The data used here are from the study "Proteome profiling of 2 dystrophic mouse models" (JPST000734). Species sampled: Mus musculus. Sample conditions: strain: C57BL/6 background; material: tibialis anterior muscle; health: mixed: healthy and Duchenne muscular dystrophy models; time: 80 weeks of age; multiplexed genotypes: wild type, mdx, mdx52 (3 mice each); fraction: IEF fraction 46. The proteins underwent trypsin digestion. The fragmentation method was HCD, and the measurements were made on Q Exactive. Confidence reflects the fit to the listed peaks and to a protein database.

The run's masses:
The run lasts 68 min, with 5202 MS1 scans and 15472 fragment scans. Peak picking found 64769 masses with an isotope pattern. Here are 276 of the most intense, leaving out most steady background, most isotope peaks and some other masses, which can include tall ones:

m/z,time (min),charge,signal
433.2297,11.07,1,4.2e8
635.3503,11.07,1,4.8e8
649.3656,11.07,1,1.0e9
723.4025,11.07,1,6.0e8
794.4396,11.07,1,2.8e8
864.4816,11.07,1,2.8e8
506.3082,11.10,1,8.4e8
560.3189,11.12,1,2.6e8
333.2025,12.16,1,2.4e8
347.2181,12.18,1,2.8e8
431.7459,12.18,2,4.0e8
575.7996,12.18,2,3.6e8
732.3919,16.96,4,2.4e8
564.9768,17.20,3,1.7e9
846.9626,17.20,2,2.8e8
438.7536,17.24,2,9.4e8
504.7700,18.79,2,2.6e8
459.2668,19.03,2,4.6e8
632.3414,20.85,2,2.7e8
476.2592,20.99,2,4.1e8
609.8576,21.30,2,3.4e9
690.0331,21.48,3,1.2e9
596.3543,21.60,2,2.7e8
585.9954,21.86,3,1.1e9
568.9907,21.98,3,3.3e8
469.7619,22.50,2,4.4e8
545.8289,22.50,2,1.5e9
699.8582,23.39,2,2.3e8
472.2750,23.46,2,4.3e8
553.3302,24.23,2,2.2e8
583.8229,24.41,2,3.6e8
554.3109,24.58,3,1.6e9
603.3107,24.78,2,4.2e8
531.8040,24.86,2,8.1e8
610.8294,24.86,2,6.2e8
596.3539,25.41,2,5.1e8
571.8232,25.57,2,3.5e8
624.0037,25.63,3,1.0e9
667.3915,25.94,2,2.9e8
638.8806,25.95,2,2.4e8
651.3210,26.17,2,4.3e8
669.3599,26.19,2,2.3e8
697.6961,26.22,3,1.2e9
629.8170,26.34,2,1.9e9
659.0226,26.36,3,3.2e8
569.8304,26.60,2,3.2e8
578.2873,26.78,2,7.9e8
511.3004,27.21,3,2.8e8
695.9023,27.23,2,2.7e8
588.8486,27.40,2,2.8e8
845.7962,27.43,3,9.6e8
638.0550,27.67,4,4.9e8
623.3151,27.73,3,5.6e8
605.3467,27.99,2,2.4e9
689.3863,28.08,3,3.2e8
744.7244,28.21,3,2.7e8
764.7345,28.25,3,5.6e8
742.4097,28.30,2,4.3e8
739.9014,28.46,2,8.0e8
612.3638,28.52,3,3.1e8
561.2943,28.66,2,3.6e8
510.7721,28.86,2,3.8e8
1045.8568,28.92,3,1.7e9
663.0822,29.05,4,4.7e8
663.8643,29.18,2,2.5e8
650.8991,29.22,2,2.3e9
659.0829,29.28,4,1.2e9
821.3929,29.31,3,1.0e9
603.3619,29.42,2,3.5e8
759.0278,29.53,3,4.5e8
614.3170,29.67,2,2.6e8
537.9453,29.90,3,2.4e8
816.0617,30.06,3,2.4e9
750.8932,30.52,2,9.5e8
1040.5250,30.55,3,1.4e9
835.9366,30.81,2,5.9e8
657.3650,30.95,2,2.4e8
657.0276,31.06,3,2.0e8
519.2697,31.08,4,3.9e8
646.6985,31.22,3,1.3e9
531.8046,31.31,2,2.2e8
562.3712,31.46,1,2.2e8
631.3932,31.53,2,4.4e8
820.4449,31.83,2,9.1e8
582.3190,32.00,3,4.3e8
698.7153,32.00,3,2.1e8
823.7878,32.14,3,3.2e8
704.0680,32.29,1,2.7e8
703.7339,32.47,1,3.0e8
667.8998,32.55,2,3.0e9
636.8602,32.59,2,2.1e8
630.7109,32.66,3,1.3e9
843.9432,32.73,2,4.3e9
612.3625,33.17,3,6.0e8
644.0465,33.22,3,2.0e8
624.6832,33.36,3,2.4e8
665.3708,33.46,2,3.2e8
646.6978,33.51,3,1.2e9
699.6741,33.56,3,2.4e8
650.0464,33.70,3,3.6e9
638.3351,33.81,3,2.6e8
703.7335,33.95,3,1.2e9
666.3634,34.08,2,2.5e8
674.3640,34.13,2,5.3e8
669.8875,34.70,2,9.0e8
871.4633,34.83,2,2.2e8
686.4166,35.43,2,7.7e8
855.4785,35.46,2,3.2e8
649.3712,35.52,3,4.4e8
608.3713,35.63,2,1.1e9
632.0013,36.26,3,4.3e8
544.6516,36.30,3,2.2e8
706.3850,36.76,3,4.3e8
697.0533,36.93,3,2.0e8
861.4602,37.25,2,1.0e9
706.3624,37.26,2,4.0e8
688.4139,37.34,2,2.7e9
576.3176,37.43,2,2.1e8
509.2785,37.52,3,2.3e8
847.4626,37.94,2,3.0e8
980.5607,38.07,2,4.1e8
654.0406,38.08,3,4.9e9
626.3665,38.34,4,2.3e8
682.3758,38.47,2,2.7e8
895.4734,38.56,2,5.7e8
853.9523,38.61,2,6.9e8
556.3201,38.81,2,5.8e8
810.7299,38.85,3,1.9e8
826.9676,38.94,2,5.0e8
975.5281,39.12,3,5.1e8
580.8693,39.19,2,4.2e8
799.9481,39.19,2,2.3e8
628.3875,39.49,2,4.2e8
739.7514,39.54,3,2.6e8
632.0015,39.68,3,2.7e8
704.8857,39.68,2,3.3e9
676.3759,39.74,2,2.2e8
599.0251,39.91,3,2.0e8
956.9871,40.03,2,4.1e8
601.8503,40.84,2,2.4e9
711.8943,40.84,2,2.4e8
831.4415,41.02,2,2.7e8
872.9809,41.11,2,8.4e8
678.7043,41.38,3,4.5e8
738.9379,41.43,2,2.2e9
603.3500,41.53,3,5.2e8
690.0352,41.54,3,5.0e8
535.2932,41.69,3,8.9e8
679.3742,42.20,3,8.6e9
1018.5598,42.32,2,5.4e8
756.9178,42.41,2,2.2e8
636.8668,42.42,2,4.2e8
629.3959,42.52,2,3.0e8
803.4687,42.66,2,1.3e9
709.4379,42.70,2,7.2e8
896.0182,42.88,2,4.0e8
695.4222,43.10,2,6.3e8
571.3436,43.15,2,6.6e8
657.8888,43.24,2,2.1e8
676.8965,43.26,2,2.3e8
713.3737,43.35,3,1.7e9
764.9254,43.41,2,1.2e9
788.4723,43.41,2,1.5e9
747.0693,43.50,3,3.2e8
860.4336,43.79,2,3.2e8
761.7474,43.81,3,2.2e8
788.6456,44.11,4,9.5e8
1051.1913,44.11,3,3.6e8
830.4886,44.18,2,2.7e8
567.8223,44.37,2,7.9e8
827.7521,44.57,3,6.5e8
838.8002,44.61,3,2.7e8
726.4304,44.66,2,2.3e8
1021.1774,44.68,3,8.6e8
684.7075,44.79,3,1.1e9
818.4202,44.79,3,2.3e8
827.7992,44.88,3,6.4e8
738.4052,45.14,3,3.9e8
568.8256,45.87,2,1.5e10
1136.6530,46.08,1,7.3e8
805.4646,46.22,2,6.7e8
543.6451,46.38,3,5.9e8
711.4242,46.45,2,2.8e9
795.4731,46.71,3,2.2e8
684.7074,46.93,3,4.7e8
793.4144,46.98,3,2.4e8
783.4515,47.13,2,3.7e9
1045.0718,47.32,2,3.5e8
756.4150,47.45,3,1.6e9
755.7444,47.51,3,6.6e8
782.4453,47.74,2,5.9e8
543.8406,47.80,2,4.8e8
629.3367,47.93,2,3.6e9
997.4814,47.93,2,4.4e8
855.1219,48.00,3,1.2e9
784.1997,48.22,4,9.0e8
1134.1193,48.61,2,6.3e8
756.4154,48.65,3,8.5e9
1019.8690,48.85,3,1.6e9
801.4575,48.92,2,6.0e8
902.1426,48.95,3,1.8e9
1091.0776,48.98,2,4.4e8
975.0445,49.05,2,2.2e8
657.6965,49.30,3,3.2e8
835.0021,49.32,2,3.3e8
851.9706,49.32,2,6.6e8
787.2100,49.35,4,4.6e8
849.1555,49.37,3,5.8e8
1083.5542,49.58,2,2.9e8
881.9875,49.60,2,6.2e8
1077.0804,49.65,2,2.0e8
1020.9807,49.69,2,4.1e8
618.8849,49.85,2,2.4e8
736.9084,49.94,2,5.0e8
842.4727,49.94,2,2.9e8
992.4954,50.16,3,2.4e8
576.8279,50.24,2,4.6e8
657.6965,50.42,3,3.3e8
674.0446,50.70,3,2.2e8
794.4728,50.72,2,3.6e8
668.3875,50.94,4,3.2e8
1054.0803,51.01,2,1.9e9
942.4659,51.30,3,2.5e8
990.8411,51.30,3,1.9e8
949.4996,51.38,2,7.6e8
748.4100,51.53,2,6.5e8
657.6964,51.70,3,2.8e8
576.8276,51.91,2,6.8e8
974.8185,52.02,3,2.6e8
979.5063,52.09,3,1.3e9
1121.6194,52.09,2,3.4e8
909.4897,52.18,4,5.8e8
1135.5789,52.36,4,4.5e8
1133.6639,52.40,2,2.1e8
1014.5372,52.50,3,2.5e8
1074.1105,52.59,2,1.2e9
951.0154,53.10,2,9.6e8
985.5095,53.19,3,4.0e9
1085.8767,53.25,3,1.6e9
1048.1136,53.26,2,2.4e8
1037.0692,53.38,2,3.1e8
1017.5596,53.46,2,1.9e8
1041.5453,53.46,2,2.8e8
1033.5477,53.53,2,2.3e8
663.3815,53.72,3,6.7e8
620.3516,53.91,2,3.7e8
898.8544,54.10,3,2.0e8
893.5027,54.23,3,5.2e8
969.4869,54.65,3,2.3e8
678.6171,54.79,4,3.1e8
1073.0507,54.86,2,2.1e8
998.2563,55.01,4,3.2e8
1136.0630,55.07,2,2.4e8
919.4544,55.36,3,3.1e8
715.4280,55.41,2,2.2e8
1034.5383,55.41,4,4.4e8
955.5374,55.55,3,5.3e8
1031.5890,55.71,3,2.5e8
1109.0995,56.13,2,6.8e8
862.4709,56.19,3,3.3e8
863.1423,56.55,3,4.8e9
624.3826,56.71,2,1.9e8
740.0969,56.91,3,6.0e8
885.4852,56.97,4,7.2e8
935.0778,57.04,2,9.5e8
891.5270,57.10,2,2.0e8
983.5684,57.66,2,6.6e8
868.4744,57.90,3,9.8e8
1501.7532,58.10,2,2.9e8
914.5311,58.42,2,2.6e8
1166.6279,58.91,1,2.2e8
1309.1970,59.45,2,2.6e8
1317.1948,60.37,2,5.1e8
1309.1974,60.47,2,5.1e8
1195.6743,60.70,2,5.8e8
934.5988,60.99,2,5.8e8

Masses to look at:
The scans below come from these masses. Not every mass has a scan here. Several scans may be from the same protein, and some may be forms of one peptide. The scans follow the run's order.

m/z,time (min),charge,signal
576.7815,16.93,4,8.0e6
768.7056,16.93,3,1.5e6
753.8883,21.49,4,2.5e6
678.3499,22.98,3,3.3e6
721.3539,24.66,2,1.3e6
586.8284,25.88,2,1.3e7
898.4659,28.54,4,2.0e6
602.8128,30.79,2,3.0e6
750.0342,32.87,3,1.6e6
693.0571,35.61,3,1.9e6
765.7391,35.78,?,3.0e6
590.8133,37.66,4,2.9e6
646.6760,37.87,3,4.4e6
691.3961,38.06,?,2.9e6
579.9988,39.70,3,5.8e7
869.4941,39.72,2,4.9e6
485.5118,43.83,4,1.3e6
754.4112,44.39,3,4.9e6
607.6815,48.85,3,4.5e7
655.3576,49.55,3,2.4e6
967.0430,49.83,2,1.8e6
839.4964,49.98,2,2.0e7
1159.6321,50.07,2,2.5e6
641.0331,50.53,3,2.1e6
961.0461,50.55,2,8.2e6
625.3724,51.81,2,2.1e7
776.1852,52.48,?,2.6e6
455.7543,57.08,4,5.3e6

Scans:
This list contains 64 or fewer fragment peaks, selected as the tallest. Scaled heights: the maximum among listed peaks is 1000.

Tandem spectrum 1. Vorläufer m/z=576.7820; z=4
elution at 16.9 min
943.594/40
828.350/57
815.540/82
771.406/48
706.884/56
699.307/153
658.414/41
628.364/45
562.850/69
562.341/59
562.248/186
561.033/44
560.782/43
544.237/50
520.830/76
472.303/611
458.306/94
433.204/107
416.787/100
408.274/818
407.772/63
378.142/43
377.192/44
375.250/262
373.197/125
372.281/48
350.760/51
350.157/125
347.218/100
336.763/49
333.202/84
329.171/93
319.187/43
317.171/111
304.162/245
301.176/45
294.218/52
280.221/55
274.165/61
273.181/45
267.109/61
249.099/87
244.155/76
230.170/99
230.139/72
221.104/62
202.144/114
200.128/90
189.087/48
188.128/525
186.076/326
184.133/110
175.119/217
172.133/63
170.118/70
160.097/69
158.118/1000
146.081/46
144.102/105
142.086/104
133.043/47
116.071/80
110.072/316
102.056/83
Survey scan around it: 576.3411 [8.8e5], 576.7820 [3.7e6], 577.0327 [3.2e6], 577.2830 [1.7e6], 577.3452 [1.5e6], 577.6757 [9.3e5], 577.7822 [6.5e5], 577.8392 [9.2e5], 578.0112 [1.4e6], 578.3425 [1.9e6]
Putative peptide: (tmt)-K(tmt)LDQPM(ox)C(cam)EEHEEER, probability 99%
Source protein: Tripartite motif-containing 55 (Trim55, G3X8Y1)
Peak identities: y1 (175.119), y2 (304.162), y3 (433.204), y4 (562.248), y5 (699.307), y5(2+) (350.157), y6 (828.350), b1(2+) (294.218), b2(2+) (350.760), b3 (815.540), b3(2+) (408.274), b4 (943.594), b4(2+) (472.303), b5(2+) (520.830), y4-18 (544.237), parent-64(4+) (560.782), imm E (102.056), imm H (110.072), imm C(cam) (133.043), cleaved tag (230.170), parent-64(4+) M+1 (561.033)

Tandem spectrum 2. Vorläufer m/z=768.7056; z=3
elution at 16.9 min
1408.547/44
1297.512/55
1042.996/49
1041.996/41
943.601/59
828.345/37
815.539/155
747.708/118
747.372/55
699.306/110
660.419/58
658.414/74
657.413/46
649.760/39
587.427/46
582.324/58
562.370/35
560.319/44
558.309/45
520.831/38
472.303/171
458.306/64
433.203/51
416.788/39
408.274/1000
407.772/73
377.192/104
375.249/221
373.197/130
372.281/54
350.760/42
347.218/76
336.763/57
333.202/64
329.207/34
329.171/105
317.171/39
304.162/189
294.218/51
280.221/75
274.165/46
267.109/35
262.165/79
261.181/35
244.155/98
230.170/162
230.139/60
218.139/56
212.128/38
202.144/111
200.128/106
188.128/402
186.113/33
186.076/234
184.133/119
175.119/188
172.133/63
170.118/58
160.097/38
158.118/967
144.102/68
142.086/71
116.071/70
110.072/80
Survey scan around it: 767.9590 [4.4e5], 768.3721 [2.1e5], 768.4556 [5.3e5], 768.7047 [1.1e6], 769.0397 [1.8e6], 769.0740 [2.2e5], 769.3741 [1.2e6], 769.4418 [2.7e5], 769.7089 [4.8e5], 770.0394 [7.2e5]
Same neutral mass as scan 1, at another charge and at about the same time. The peaks in common include that scan's b4, b4(2+), b5(2+), y1, y2, y3, y5 and y6.
Putative peptide: (tmt)-K(tmt)LDQPM(ox)C(cam)EEHEEER, probability 99%
Source protein: Tripartite motif-containing 55 (Trim55, G3X8Y1)
Peak identities: y1 (175.119), y2 (304.162), y3 (433.203), y5 (699.306), y6 (828.345), b1 (587.427), b1(2+) (294.218), b2(2+) (350.760), b3 (815.539), b3(2+) (408.274), b4 (943.601), b4(2+) (472.303), b5(2+) (520.831), y10-64 (1297.512), parent-64(3+) (747.372), imm H (110.072), cleaved tag (230.170), parent-64(3+) M+1 (747.708)

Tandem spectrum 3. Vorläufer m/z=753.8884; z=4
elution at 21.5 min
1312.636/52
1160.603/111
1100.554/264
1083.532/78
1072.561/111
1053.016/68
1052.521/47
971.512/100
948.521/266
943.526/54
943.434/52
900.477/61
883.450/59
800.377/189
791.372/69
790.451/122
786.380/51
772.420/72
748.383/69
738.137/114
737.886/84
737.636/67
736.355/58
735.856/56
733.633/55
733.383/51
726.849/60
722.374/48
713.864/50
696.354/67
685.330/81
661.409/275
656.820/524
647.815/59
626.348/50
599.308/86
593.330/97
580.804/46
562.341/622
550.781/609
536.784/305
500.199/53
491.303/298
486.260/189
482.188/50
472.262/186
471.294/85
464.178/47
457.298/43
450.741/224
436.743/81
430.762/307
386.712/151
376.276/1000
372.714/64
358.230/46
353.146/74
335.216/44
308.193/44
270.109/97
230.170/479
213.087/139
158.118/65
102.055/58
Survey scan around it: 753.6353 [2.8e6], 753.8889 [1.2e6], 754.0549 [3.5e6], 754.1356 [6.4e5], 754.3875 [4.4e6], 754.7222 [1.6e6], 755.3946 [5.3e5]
Putative peptide: (tmt)-K(tmt)AM(ox)AEEDNGSIGEETDSSPGRK(tmt) isolated at M+1, probability 30% or (tmt)-WINQDNC(cam)QVIC(cam)ATIAFGMGIDK(tmt), probability 25% or something unlisted, probability 45%
Source protein: Stromal interaction molecule 1 (Stim1, P70302), if the peptide is right
Peak identities for the leading candidate: y1 (376.276), y6(2+) (430.762), y11(2+) (696.354), y19(3+) (736.355), y4-17(2+) (335.216), parent-64(4+) (737.636), imm E (102.055), cleaved tag (230.170), parent-64(4+) M+1 (737.886), parent-64(4+) M+2 (738.137)

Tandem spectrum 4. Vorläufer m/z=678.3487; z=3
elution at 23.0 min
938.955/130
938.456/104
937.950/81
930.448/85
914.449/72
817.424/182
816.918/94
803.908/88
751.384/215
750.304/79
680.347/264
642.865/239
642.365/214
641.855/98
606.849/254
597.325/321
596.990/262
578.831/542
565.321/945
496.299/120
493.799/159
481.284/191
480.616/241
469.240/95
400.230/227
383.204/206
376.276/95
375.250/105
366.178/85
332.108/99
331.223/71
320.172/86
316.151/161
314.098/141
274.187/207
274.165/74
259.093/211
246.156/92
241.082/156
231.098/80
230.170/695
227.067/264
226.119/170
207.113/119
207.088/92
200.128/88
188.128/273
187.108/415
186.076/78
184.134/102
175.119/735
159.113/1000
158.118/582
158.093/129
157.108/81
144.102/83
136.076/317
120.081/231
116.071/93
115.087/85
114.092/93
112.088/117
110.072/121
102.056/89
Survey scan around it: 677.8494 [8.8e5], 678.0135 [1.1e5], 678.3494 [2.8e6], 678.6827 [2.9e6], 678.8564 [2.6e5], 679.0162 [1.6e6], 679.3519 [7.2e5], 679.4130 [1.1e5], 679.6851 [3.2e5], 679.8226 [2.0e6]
Putative peptide: (ac)-SDSFDRAPEQTK(tmt)PQR, probability 90%
Source protein: Polyadenylate-binding protein-interacting protein 1 (Paip1, Q8VE62)
Peak identities: y1 (175.119), y3 (400.230), y6(2+) (493.799), y8(2+) (606.849), y9(2+) (642.365), y13(3+) (596.990), b3 (332.108), b6 (750.304), y1-18 (157.108), y1-17 (158.093), y3-17 (383.204), b2-18 (227.067), b3-18 (314.098), a1 (102.056), imm R-17 (112.088), imm F (120.081), cleaved tag (230.170), y13(3+) M+1 (597.325), y9(2+) M+1 (642.865)

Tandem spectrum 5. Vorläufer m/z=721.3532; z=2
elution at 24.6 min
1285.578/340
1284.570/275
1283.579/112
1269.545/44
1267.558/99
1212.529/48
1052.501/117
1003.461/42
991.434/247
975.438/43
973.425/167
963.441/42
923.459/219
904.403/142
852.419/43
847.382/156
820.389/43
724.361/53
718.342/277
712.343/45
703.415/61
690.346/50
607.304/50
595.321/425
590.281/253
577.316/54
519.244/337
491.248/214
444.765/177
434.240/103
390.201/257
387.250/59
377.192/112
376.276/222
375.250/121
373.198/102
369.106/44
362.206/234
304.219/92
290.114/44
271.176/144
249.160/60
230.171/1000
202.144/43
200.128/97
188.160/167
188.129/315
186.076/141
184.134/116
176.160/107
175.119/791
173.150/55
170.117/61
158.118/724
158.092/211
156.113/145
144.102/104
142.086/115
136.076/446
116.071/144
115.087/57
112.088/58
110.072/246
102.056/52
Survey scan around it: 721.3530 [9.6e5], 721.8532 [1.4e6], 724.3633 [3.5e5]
Putative peptide: (tmt)-C(cam)EAQEGSYLR, probability 99%
Source protein: Semaphorin-7A (Sema7a, Q9QUR8)
Peak identities: y1 (175.119), y5 (595.321), y6 (724.361), y7 (852.419), y8 (923.459), y9 (1052.501), b1 (390.201), b2 (519.244), b3 (590.281), b4 (718.342), b5 (847.382), b6 (904.403), b7 (991.434), y1-17 (158.092), y2-17 (271.176), y3-17 (434.240), b7-18 (973.425), a1 (362.206), a2 (491.248), a4 (690.346), a7 (963.441), parent-18(2+) (712.343), imm E (102.056), imm R-17 (112.088), imm Y (136.076), cleaved tag (230.171)

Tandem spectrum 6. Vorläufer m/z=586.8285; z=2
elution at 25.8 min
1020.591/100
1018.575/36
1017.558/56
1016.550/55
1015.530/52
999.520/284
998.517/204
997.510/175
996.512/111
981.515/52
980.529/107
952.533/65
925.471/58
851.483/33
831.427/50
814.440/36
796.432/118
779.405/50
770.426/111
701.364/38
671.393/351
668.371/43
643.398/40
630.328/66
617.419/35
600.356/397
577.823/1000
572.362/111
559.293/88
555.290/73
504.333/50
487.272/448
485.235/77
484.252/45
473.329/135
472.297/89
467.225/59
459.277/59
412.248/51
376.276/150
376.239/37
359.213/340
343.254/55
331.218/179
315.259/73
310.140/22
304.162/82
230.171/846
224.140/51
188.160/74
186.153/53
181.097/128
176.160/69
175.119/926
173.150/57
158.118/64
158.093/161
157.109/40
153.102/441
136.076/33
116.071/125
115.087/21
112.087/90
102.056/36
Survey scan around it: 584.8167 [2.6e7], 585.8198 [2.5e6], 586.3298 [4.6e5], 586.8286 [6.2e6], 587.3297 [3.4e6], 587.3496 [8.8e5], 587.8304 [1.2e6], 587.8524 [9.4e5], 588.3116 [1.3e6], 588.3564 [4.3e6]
Putative peptide: (tmt)-EQK(succ)VSPR, probability 50% or something unlisted, probability 50%
Source protein: Arginine--tRNA ligase, cytoplasmic (Rars1, Q9D0I9), if the peptide is right
Peak identities: y1 (175.119), b1 (359.213), b2 (487.272), y1-18 (157.109), y1-17 (158.093), y5-18 (668.371), b6-18 (980.529), b6-17 (981.515), a1 (331.218), a2 (459.277), parent-18(2+) (577.823), imm E (102.056), imm R-17 (112.087), cleaved tag (230.171)

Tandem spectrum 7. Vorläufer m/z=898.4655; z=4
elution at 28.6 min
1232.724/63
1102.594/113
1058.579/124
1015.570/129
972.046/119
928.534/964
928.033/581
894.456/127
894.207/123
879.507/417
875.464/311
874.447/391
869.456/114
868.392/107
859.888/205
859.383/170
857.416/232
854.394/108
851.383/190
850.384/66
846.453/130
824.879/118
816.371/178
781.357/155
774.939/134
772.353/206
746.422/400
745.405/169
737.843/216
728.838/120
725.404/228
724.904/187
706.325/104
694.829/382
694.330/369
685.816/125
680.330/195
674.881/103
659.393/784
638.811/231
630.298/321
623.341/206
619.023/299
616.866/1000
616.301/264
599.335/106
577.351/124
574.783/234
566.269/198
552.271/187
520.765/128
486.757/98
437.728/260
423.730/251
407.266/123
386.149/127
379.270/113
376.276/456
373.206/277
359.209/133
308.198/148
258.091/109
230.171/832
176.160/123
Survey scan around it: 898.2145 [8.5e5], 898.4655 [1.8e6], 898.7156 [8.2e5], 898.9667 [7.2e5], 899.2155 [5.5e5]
Putative peptide: (tmt)-TREEEPC(cam)QQSSSSPPLVTDK(tmt)ESPGEK(tmt) isolated at M+1, probability 99%
Source protein: Nuclear envelope pore membrane protein POM 121 (Pom121, Q8K3Z9)
Peak identities: y1 (376.276), y4 (659.393), y5 (746.422), y6 (875.464), y7 (1232.724), y7(2+) (616.866), y9(2+) (724.904), y12(2+) (879.507), y13(2+) (928.033), y13(3+) (619.023), y16(2+) (1058.579), b4 (745.405), b4(2+) (373.206), b5 (874.447), b5(2+) (437.728), b7(2+) (566.269), b8(2+) (630.298), b9(2+) (694.330), b10(2+) (737.843), b11(2+) (781.357), b12(2+) (824.879), b13(2+) (868.392), b3-17 (599.335), b5-17 (857.416), b9-17(2+) (685.816), b10-18(2+) (728.838), b11-18(2+) (772.353), b13-18(2+) (859.383), a5 (846.453), PC(cam) internal (258.091), PPL internal (308.198), PC(cam)Q internal (386.149), PPLV internal (407.266), PPLVTD internal (623.341), cleaved tag (230.171), b9(2+) M+1 (694.829), y9(2+) M+1 (725.404), b13-18(2+) M+1 (859.888), y13(2+) M+1 (928.534)

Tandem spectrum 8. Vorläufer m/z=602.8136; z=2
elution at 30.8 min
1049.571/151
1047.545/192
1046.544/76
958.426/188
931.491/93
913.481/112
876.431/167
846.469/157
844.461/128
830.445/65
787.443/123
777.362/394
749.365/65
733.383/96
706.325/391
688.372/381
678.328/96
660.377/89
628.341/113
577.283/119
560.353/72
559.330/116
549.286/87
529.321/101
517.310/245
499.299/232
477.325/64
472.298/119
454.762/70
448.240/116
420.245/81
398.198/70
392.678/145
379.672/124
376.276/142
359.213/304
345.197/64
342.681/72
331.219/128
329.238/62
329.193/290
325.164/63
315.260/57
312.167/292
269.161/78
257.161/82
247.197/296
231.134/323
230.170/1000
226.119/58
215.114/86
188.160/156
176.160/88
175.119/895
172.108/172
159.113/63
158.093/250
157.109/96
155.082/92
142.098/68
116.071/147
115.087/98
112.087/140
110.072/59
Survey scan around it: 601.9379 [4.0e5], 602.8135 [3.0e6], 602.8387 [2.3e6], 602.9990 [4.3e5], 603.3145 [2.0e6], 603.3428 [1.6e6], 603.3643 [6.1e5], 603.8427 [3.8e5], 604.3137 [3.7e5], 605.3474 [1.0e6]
Putative peptide: (tmt)-W(diox)EEAVPGR, probability 90%
Source protein: Myogenesis-regulating glycosidase (Myorg, Q69ZQ1)
Peak identities: y1 (175.119), y3 (329.193), y5 (499.299), y6 (628.341), b1 (448.240), b2 (577.283), b3 (706.325), b4 (777.362), b5 (876.431), y1-18 (157.109), y1-17 (158.093), y2-17 (215.114), y3-17 (312.167), a1 (420.245), a2 (549.286), a3 (678.328), a4 (749.365), imm R-17 (112.087), cleaved tag (230.170)

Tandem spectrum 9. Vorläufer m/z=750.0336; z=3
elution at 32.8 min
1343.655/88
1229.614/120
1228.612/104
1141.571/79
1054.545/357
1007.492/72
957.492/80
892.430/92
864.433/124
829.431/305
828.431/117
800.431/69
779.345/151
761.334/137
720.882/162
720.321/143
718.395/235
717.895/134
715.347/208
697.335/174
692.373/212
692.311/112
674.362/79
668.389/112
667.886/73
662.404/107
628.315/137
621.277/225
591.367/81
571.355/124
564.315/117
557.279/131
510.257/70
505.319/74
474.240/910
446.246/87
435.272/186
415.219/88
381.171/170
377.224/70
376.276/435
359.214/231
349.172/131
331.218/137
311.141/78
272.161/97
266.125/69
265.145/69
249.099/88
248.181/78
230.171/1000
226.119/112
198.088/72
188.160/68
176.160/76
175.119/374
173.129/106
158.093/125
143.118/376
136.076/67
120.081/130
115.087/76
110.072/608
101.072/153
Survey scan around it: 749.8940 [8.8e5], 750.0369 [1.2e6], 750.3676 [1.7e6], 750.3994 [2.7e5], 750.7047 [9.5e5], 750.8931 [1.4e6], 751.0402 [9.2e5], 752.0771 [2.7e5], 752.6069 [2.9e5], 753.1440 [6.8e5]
Putative peptide: (tmt)-EN(deam)M(ox)ASLQSSPQHQELFR, probability 99%
Source protein: Very long-chain specific acyl-CoA dehydrogenase, mitochondrial (Acadvl, P50544)
Peak identities: y1 (175.119), y3 (435.272), y4 (564.315), y5 (692.373), y6 (829.431), y6(2+) (415.219), y7 (957.492), y8 (1054.545), y9 (1141.571), y10 (1228.612), b1 (359.214), b2 (474.240), b3 (621.277), b4 (692.311), b5 (779.345), b6 (892.430), y1-17 (158.093), y5-18 (674.362), b3-64 (557.279), b4-64 (628.315), b5-64 (715.347), b5-18 (761.334), b6-64 (828.431), a1 (331.218), a2 (446.246), a6 (864.433), PQ internal (226.119), QH internal (266.125), ASL internal (272.161), imm Q (101.072), imm H (110.072), imm F (120.081), cleaved tag (230.171), y10 M+1 (1229.614)

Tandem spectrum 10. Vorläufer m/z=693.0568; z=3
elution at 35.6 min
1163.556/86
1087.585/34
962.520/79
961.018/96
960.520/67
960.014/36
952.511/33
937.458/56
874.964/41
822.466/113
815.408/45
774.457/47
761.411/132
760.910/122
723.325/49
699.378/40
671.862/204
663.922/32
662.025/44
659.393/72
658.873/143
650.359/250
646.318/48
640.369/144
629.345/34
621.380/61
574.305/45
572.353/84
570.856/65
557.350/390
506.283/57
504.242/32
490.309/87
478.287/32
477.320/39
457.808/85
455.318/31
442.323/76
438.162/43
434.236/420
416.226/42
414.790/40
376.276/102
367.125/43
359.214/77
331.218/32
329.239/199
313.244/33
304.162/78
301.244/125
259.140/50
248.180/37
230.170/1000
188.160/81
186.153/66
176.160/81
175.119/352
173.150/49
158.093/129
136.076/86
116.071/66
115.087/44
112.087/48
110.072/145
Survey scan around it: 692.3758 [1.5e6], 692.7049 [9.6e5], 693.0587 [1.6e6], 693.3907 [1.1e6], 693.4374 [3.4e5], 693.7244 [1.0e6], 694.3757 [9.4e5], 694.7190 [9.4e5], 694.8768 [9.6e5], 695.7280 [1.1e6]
Putative peptide: (tmt)-VLDK(tmt)PETLSSDASTR, probability 99%
Source protein: Very long-chain specific acyl-CoA dehydrogenase, mitochondrial (Acadvl, P50544)
Peak identities: y1 (175.119), y4 (434.236), y7 (723.325), y9 (937.458), y11 (1163.556), y12(2+) (760.910), y14(2+) (874.964), b1 (329.239), b2 (442.323), b3 (557.350), b4(2+) (457.808), b6(2+) (570.856), b7(2+) (621.380), b11(2+) (822.466), y1-17 (158.093), y2-17 (259.140), y4-18 (416.226), a1 (301.244), imm R-17 (112.087), cleaved tag (230.170), y12(2+) M+1 (761.411)

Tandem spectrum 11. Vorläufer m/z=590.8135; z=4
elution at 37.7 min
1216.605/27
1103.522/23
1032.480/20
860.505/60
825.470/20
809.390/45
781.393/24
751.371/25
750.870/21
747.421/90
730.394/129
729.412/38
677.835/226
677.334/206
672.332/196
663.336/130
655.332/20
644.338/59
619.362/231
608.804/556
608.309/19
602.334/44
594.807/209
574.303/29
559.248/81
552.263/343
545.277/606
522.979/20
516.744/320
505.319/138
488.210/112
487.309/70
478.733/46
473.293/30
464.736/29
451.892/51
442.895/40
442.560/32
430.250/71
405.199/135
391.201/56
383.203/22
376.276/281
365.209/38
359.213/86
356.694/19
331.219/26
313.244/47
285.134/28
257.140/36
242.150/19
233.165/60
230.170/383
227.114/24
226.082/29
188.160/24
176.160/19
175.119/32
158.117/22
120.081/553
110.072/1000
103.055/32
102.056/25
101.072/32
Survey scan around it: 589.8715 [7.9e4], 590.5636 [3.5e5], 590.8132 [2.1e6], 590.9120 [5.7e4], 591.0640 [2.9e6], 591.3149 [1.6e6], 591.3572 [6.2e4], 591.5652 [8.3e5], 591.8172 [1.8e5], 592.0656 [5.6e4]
Putative peptide: (tmt)-EADSREDAIHFLQNEK(tmt), probability 99%
Source protein: Golgin subfamily A member 3 (Golga3, P55937)
Peak identities: y1 (376.276), y2 (505.319), y3 (619.362), y4 (747.421), y5 (860.505), y14(3+) (644.338), b1 (359.213), b2 (430.250), b3 (545.277), b7 (1032.480), b7(2+) (516.744), b8 (1103.522), b8(2+) (552.263), b9 (1216.605), b9(2+) (608.804), b10(2+) (677.334), b10(3+) (451.892), b11(2+) (750.870), y2-18 (487.309), y3-17 (602.334), y4-18 (729.412), y4-17 (730.394), y4-18(2+) (365.209), a1 (331.219), LQ internal (242.150), HF-28 internal (257.140), HF internal (285.134), DSRE internal (488.210), imm Q (101.072), imm E (102.056), imm H (110.072), imm F (120.081), cleaved tag (230.170), b10(2+) M+1 (677.835), b11(2+) M+1 (751.371)

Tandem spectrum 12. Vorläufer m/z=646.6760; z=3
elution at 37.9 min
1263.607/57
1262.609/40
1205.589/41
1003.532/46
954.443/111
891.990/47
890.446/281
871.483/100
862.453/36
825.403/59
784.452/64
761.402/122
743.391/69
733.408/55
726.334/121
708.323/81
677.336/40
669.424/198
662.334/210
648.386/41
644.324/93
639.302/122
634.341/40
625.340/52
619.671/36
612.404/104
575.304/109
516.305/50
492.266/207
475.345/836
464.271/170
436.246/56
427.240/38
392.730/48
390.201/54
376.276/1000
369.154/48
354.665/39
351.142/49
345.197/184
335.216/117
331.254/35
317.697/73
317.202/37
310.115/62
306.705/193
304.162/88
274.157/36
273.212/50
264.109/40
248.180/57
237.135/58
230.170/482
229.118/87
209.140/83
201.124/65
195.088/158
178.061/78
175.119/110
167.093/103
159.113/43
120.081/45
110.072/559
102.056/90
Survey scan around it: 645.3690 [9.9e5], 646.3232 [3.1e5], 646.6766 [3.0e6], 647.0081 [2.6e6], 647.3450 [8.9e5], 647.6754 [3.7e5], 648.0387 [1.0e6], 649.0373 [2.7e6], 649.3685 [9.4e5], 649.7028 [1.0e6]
Putative peptide: (tmt)-DFM(ox)SVELSDGHVK(tmt), probability 99%
Source protein: Laminin subunit alpha-2 (Lama2, Q60675)
Peak identities: y1 (376.276), y2 (475.345), y3 (612.404), y3(2+) (306.705), y4 (669.424), y4(2+) (335.216), y5 (784.452), y5(2+) (392.730), y6 (871.483), y6(2+) (436.246), b1 (345.197), b2 (492.266), b3 (639.302), b4 (726.334), b5 (825.403), b6 (954.443), y6-18(2+) (427.240), b3-64 (575.304), b4-64 (662.334), b4-18 (708.323), b5-64 (761.402), b6-64 (890.446), b7-64 (1003.532), b9-64 (1205.589), b10-64 (1262.609), a1 (317.202), a2 (464.271), parent-64(3+) (625.340), GH-28 internal (167.093), GH internal (195.088), LS internal (201.124), HV-28 internal (209.140), VE internal (229.118), HV internal (237.135), DGH internal (310.115), imm E (102.056), imm H (110.072), imm F (120.081), cleaved tag (230.170), b10-64 M+1 (1263.607)

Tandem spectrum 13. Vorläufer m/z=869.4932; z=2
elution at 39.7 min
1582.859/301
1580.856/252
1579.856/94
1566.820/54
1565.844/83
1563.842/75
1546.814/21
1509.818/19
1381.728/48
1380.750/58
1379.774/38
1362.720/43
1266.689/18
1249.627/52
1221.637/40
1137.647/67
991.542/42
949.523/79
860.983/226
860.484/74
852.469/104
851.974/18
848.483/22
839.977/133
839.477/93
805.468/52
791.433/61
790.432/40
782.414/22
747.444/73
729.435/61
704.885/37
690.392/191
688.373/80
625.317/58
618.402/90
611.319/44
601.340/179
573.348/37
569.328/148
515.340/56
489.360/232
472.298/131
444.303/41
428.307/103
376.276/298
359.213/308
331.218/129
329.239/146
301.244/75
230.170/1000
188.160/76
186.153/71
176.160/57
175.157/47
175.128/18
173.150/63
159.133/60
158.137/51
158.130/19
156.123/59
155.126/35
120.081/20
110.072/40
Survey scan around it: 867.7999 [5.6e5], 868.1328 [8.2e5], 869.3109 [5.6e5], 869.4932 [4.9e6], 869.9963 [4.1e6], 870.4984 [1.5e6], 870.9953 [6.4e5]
Putative peptide: (tmt)-ELESFREELK(tmt), probability 99%
Source protein: Alpha-2-macroglobulin receptor-associated protein (Lrpap1, P55302)
Peak identities: y1 (376.276), y2 (489.360), y3 (618.402), y4 (747.444), y7 (1137.647), y7(2+) (569.328), y8 (1266.689), y9 (1379.774), y9(2+) (690.392), b1 (359.213), b2 (472.298), b3 (601.340), b4 (688.373), b6 (991.542), b8 (1249.627), b8(2+) (625.317), b9 (1362.720), y4-18 (729.435), a1 (331.218), a2 (444.303), a3 (573.348), a8 (1221.637), parent-18(2+) (860.484), parent-17(2+) (860.983), imm F (120.081), cleaved tag (230.170)

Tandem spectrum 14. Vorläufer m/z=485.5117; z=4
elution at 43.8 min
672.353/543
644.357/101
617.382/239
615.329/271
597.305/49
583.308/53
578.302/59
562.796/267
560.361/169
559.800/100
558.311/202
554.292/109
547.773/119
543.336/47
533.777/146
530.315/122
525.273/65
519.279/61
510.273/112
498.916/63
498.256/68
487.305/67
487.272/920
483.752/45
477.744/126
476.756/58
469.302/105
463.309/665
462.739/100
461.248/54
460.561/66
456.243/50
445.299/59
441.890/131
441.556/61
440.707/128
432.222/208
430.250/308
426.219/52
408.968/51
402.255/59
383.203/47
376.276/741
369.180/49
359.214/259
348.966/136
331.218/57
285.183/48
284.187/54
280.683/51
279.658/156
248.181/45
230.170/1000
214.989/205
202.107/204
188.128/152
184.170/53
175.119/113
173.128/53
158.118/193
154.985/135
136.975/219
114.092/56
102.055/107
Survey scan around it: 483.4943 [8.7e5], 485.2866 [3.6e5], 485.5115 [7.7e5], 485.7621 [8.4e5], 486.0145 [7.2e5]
Putative peptide: (tmt)-EAGAGGLSIAVEGPSK(tmt) and a calcium ion in place of two protons (+37.947 Da), position not fixed by the fragments, probability 90%
Source protein: Filamin-C (Flnc, Q8VHX6) (or a close relative)
Peak identities: y1 (376.276), y2 (463.309), y3 (560.361), y3(2+) (280.683), y4 (617.382), y7(2+) (477.744), b1 (359.214), b2 (430.250), b3 (487.272), b4 (558.311), b5 (615.329), b6 (672.353), y2-18 (445.299), y3-17 (543.336), a1 (331.218), a2 (402.255), a4 (530.315), a6 (644.357), imm E (102.055), cleaved tag (230.170)

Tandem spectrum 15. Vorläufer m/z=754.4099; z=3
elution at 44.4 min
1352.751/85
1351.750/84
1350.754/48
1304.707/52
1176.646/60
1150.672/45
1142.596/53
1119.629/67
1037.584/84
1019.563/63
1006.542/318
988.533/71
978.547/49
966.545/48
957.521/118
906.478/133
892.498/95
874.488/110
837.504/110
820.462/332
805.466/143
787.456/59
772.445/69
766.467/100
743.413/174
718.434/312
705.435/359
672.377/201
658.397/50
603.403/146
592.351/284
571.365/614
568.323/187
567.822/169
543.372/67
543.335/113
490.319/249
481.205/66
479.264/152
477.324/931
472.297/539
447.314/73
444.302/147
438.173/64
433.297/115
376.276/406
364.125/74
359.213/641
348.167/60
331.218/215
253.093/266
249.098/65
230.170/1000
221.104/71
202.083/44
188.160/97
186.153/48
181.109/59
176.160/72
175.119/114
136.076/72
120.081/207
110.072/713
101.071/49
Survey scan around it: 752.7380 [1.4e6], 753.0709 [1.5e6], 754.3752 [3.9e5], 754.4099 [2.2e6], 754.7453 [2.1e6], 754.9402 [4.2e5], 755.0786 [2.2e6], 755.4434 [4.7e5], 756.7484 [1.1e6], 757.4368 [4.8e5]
Putative peptide: (tmt)-ELVFSSNIGQHDLDTK(tmt), probability 99%
Source protein: Translation initiation factor IF-3, mitochondrial (Mtif3, Q9CZD5)
Peak identities: y1 (376.276), y2 (477.324), y3 (592.351), y4 (705.435), y5 (820.462), y6 (957.521), y6(2+) (479.264), y8 (1142.596), b1 (359.213), b2 (472.297), b3 (571.365), b4 (718.434), b5 (805.466), b6 (892.498), b7 (1006.542), b8 (1119.629), b9 (1176.646), b10 (1304.707), b5-18 (787.456), b6-18 (874.488), b7-18 (988.533), a1 (331.218), a2 (444.302), a3 (543.372), a7 (978.547), SN internal (202.083), HD internal (253.093), GQHD internal (438.173), HDLD internal (481.205), imm Q (101.071), imm H (110.072), imm F (120.081), cleaved tag (230.170)

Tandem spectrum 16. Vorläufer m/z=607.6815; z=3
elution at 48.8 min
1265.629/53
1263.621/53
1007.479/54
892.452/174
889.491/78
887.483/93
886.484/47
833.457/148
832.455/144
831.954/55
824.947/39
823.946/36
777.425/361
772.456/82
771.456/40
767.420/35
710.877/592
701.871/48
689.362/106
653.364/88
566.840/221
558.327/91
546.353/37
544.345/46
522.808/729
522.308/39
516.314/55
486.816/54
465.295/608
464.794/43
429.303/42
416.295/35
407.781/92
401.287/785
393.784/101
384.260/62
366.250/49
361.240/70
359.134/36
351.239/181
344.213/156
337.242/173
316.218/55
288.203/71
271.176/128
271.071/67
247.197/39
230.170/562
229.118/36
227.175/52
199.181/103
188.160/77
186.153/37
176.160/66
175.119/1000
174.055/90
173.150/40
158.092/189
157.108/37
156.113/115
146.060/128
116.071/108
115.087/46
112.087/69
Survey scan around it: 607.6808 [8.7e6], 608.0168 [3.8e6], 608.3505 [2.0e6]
Putative peptide: (tmt)-NK(tmt)LDDAW(kyn)DLLR, probability 90%
Source protein: Laminin subunit alpha-2 (Lama2, Q60675)
Peak identities: y1 (175.119), y2 (288.203), y3 (401.287), y4 (516.314), y6 (777.425), y7 (892.452), y8 (1007.479), b1 (344.213), b2(2+) (351.239), b3(2+) (407.781), b4(2+) (465.295), b5(2+) (522.808), b6(2+) (558.327), b7(2+) (653.364), b8(2+) (710.877), b9(2+) (767.420), y1-18 (157.108), y1-17 (158.092), y2-17 (271.176), y3-17 (384.260), y5-17 (689.362), b8-18(2+) (701.871), a1 (316.218), LL-28 internal (199.181), LL internal (227.175), LD internal (229.118), imm R-17 (112.087), cleaved tag (230.170)

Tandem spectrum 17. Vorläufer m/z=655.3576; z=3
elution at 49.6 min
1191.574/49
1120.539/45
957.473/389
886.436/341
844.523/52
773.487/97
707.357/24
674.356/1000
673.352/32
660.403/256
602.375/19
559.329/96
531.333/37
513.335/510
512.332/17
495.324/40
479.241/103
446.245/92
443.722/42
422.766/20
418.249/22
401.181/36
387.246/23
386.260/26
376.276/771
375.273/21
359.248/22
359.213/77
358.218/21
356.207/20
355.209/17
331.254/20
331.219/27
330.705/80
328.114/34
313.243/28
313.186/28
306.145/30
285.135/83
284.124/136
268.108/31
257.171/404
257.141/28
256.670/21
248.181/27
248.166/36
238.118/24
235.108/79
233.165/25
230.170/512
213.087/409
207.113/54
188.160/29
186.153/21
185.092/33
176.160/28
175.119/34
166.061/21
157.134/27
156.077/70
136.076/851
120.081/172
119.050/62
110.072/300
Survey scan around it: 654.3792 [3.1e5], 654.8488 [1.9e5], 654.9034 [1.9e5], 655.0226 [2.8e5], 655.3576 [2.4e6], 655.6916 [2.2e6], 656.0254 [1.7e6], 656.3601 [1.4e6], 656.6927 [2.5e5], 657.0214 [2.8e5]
Putative peptide: (tmt)-ESLDPDAYALFHK(tmt), probability 99%
Source protein: E3 ubiquitin-protein ligase RNF31 (Rnf31, Q924T7)
Peak identities: y1 (376.276), y2 (513.335), y2(2+) (257.171), y3 (660.403), y3(2+) (330.705), y4 (773.487), y4(2+) (387.246), y5 (844.523), y5(2+) (422.766), b1 (359.213), b2 (446.245), b3 (559.329), b4 (674.356), b6 (886.436), b7 (957.473), b8 (1120.539), b9 (1191.574), y1-17 (359.248), y2-18 (495.324), a1 (331.219), a2 (418.249), a3 (531.333), DP-28 internal (185.092), AY-28 internal (207.113), DP internal (213.087), AY internal (235.108), FH-28 internal (257.141), PDA internal (284.124), FH internal (285.135), AYA internal (306.145), DPD internal (328.114), imm H (110.072), imm F (120.081), imm Y (136.076), cleaved tag (230.170)

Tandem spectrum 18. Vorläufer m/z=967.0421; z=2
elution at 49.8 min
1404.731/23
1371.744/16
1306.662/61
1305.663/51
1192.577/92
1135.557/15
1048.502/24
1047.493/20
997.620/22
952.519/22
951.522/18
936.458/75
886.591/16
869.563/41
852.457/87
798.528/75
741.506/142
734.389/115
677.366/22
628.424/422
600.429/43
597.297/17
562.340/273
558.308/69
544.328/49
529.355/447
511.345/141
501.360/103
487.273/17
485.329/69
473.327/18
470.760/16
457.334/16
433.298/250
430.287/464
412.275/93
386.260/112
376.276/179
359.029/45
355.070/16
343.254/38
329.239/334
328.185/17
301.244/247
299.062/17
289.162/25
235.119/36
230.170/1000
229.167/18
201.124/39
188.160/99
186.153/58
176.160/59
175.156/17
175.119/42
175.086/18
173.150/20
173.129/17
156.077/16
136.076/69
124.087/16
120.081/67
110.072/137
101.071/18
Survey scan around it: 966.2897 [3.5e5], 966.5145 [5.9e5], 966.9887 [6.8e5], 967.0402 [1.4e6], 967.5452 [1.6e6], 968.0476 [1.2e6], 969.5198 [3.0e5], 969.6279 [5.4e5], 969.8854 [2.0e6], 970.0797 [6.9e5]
Putative peptide: (tmt)-VTVVLGAQW(ox)GDEGK(tmt), probability 90%
Source protein: Adenylosuccinate synthetase isozyme 1 (Adss1, P28650) (or a close relative)
Peak identities: y1 (376.276), y2 (433.298), y3 (562.340), y4 (677.366), y5 (734.389), y6 (936.458), y8 (1135.557), y9 (1192.577), y10 (1305.663), y11 (1404.731), b1 (329.239), b2 (430.287), b3 (529.355), b4 (628.424), b5 (741.506), b6 (798.528), b7 (869.563), b8 (997.620), b11 (1371.744), y3-18 (544.328), y7-17 (1047.493), b2-18 (412.275), b3-18 (511.345), a1 (301.244), a3 (501.360), a4 (600.429), TV-28 internal (173.129), TV internal (201.124), imm Q (101.071), cleaved tag (230.170), y7-17 M+1 (1048.502), y10 M+1 (1306.662)

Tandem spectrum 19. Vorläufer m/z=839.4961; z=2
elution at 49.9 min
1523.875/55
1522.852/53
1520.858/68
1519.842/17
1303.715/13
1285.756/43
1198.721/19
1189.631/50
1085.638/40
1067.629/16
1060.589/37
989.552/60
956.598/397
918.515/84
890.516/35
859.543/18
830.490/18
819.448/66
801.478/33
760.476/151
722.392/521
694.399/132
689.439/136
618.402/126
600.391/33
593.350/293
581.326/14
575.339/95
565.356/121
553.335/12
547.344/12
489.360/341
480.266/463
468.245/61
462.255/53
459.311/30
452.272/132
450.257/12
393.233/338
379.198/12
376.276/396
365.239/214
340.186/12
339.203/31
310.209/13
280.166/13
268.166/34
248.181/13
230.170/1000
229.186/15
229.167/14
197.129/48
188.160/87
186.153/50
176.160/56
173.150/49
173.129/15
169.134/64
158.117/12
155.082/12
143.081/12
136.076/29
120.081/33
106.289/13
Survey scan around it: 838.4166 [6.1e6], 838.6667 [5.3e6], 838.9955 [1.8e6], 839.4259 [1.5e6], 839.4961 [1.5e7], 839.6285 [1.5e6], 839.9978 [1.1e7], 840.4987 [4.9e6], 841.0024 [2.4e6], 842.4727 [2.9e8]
Putative peptide: (tmt)-YSLEPVAAELK(tmt), probability 99%
Source protein: Phosphoglycerate kinase 1 (Pgk1, P09411)
Peak identities: y1 (376.276), y2 (489.360), y3 (618.402), y4 (689.439), y5 (760.476), y6 (859.543), y7 (956.598), y8 (1085.638), y9 (1198.721), y10 (1285.756), b1 (393.233), b2 (480.266), b3 (593.350), b4 (722.392), b5 (819.448), b6 (918.515), b7 (989.552), b8 (1060.589), b9 (1189.631), y3-18 (600.391), y8-18 (1067.629), b2-18 (462.255), b3-18 (575.339), a1 (365.239), a2 (452.272), a3 (565.356), a4 (694.399), a6 (890.516), parent-18(2+) (830.490), AA internal (143.081), PV-28 internal (169.134), PV internal (197.129), PVA internal (268.166), PVAA internal (339.203), LEP internal (340.186), PVAAE internal (468.245), PVAAEL internal (581.326), imm Y (136.076), cleaved tag (230.170)

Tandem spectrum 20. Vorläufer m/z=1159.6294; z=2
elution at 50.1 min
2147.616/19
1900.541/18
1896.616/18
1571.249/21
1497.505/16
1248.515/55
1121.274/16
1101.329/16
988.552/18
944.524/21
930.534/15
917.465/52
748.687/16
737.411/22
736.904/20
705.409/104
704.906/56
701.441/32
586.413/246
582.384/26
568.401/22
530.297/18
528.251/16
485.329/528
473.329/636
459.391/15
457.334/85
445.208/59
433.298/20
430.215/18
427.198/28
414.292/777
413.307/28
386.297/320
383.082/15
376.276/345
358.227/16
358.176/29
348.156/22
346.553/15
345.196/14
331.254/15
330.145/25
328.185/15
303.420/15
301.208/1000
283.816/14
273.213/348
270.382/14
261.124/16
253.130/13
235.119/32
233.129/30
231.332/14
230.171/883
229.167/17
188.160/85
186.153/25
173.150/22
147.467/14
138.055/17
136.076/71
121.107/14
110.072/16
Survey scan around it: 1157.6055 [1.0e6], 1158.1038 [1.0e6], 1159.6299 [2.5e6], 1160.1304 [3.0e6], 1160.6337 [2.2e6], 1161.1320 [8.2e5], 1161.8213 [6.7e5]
Putative peptide: (tmt)-AIAPPYSLC(cam)QTGEDLPK(tmt), probability 99%
Source protein: OTU domain-containing protein 4 (Otud4, B2RRE7)
Peak identities: y1 (376.276), y2 (473.329), y3 (586.413), y4 (701.441), y7 (988.552), y14(2+) (917.465), b1 (301.208), b2 (414.292), b3 (485.329), b4 (582.384), y3-18 (568.401), a1 (273.213), a2 (386.297), a3 (457.334), PY-28 internal (233.129), PY internal (261.124), PYS-18 internal (330.145), PYS internal (348.156), PPY internal (358.176), PPYS internal (445.208), imm Y (136.076), cleaved tag (230.171)

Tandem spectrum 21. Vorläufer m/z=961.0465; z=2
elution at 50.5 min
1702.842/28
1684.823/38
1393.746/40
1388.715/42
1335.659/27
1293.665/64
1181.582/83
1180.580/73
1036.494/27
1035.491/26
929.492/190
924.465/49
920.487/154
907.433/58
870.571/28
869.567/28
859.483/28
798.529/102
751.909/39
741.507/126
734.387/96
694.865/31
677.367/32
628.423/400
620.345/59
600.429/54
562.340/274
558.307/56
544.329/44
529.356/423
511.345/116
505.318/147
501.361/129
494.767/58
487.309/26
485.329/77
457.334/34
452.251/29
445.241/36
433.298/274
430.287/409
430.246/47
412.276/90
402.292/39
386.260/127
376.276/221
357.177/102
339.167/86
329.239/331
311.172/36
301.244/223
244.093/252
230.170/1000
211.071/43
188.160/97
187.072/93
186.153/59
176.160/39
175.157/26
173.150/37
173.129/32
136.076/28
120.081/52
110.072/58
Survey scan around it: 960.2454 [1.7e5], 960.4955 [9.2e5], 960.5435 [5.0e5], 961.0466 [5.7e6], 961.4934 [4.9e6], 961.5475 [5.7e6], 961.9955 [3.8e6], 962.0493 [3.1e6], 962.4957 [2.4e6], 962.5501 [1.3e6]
Compared with scan 18, the neutral mass is about 11.99 Da lighter. Recurring here: that scan's b5, b6, b7, y1, y2, y3, y4 and y5. Shifted by that mass: that scan's y6 to 924.465, y9 to 1180.580, y10 to 1293.665.
Putative peptide: (tmt)-VTVVLGAQW(kyn)GDEGK(tmt), probability 90%
Source protein: Adenylosuccinate synthetase isozyme 1 (Adss1, P28650) (or a close relative)
Peak identities: y1 (376.276), y2 (433.298), y3 (562.340), y4 (677.367), y5 (734.387), y6 (924.465), y9 (1180.580), y10 (1293.665), b1 (329.239), b2 (430.287), b3 (529.356), b4 (628.423), b5 (741.507), b6 (798.529), b7 (869.567), y3-18 (544.329), y6-17 (907.433), y7-17 (1035.491), b2-18 (412.276), b3-18 (511.345), a1 (301.244), a2 (402.292), a3 (501.361), a4 (600.429), EG internal (187.072), cleaved tag (230.170), b7 M+1 (870.571), y7-17 M+1 (1036.494), y9 M+1 (1181.582)

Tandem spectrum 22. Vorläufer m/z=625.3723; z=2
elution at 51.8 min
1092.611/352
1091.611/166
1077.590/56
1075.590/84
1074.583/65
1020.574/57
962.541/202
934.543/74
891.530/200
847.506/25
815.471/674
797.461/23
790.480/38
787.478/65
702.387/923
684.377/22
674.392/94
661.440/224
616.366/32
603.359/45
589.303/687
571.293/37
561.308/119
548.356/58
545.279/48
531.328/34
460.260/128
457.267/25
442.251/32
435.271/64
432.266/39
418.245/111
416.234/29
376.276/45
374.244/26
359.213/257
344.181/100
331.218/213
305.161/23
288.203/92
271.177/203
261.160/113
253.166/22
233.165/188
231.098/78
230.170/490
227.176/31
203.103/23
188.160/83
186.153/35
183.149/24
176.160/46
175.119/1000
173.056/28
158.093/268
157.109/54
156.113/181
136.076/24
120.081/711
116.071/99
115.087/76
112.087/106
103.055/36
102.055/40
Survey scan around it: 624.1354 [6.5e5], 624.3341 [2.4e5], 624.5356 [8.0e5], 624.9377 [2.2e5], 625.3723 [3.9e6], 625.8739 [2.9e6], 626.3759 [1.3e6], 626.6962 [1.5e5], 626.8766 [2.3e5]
Putative peptide: (tmt)-ETELLFLR, probability 99%
Source protein: Obscurin-like protein 1 (Obsl1, D3YYU8)
Peak identities: y1 (175.119), y2 (288.203), y3 (435.271), y4 (548.356), y5 (661.440), y6 (790.480), y7 (891.530), b1 (359.213), b2 (460.260), b3 (589.303), b4 (702.387), b5 (815.471), b6 (962.541), y1-18 (157.109), y1-17 (158.093), y2-17 (271.177), y3-17 (418.245), y4-17 (531.328), b2-18 (442.251), b3-18 (571.293), b4-18 (684.377), b5-18 (797.461), a2 (432.266), a3 (561.308), a4 (674.392), a5 (787.478), a6 (934.543), parent-18(2+) (616.366), TE-28 internal (203.103), LL internal (227.176), TE internal (231.098), LF-28 internal (233.165), LF internal (261.160), TEL internal (344.181), LLF internal (374.244), TELL internal (457.267), imm E (102.055), imm R-17 (112.087), imm F (120.081), cleaved tag (230.170)

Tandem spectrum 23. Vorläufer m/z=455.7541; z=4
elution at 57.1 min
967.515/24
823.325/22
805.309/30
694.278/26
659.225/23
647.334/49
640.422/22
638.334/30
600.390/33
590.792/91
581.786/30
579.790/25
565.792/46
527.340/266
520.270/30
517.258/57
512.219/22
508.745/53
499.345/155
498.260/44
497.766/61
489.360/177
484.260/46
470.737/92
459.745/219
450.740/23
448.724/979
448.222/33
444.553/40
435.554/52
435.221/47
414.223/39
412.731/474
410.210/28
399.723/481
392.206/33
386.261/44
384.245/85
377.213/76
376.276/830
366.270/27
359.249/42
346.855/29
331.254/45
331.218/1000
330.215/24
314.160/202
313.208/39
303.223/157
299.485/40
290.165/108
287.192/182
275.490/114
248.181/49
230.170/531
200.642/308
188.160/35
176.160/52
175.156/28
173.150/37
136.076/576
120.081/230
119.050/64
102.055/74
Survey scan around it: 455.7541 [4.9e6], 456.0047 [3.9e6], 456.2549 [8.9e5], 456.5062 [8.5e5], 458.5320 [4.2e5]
Putative peptide: (tmt)-TPVLFDVYEIK(tmt) + a calcium ion in place of two protons (+37.947 Da) (site open), probability 90%
Source protein: Annexin A11 (Anxa11, P97384)
Peak identities: y1 (376.276), y2 (489.360), y4(2+) (410.210), y5(2+) (459.745), y6(2+) (517.258), y7(2+) (590.792), y8(2+) (647.334), b1 (331.218), b3 (527.340), b4 (640.422), y1-17 (359.249), y3-18 (638.334), y5-18(2+) (450.740), y6-17(2+) (508.745), y7-18(2+) (581.786), a1 (303.223), a3 (499.345), imm F (120.081), imm Y (136.076), cleaved tag (230.170)

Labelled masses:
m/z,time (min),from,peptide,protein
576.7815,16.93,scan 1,(tmt)-K(tmt)LDQPM(ox)C(cam)EEHEEER,Trim55
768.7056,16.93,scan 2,(tmt)-K(tmt)LDQPM(ox)C(cam)EEHEEER,Trim55
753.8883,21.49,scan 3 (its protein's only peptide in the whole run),(tmt)-K(tmt)AM(ox)AEEDNGSIGEETDSSPGRK(tmt) isolated at M+1 (only a guess),"Stim1, if the peptide is right (rests on one peptide)"
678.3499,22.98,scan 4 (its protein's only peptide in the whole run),(ac)-SDSFDRAPEQTK(tmt)PQR,Paip1 (rests on one peptide)
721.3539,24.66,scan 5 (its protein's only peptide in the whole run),(tmt)-C(cam)EAQEGSYLR,Sema7a (rests on one peptide)
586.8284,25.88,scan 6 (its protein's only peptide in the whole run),(tmt)-EQK(succ)VSPR (uncertain),"Rars1, if the peptide is right (rests on one peptide)"
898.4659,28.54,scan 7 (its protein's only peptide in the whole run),(tmt)-TREEEPC(cam)QQSSSSPPLVTDK(tmt)ESPGEK(tmt) isolated at M+1,Pom121 (rests on one peptide)
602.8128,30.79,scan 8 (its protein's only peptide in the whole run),(tmt)-W(diox)EEAVPGR,Myorg (rests on one peptide)
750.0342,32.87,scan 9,(tmt)-EN(deam)M(ox)ASLQSSPQHQELFR,Acadvl
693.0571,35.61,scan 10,(tmt)-VLDK(tmt)PETLSSDASTR,Acadvl
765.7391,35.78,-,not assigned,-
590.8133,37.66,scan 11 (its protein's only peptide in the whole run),(tmt)-EADSREDAIHFLQNEK(tmt),Golga3 (rests on one peptide)
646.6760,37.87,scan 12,(tmt)-DFM(ox)SVELSDGHVK(tmt),Lama2
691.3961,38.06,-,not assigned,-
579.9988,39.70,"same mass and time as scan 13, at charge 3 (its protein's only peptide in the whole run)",(tmt)-ELESFREELK(tmt),Lrpap1 (rests on one peptide)
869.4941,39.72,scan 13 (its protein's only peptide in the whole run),(tmt)-ELESFREELK(tmt),Lrpap1 (rests on one peptide)
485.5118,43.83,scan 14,"(tmt)-EAGAGGLSIAVEGPSK(tmt), carrying a calcium ion in place of two protons (+37.947 Da) at an undetermined site",Flnc (or a close relative)
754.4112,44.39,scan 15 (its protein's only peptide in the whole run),(tmt)-ELVFSSNIGQHDLDTK(tmt),Mtif3 (rests on one peptide)
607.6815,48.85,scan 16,(tmt)-NK(tmt)LDDAW(kyn)DLLR,Lama2
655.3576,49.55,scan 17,(tmt)-ESLDPDAYALFHK(tmt),Rnf31
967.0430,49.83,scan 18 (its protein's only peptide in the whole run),(tmt)-VTVVLGAQW(ox)GDEGK(tmt),Adss1 (or a close relative) (rests on one peptide)
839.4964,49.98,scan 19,(tmt)-YSLEPVAAELK(tmt),Pgk1
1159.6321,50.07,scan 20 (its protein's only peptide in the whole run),(tmt)-AIAPPYSLC(cam)QTGEDLPK(tmt),Otud4 (rests on one peptide)
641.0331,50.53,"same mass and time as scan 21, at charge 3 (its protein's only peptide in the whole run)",(tmt)-VTVVLGAQW(kyn)GDEGK(tmt),Adss1 (or a close relative) (rests on one peptide)
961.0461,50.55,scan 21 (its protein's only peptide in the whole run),(tmt)-VTVVLGAQW(kyn)GDEGK(tmt),Adss1 (or a close relative) (rests on one peptide)
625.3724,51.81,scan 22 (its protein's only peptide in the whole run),(tmt)-ETELLFLR,Obsl1 (rests on one peptide)
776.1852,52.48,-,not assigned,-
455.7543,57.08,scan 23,"(tmt)-TPVLFDVYEIK(tmt) and a calcium ion in place of two protons (+37.947 Da), position not fixed by the fragments",Anxa11

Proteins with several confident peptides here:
- Scans 9 and 10: 2 peptides of Very long-chain specific acyl-CoA dehydrogenase, mitochondrial (Acadvl, P50544). These scans cover residues 49-63 and 617-633 of its 656 residues.
- Scans 12 and 16: 2 peptides of Laminin subunit alpha-2 (Lama2, Q60675). These scans cover residues 1777-1787 and 2383-2395 of its 3118 residues.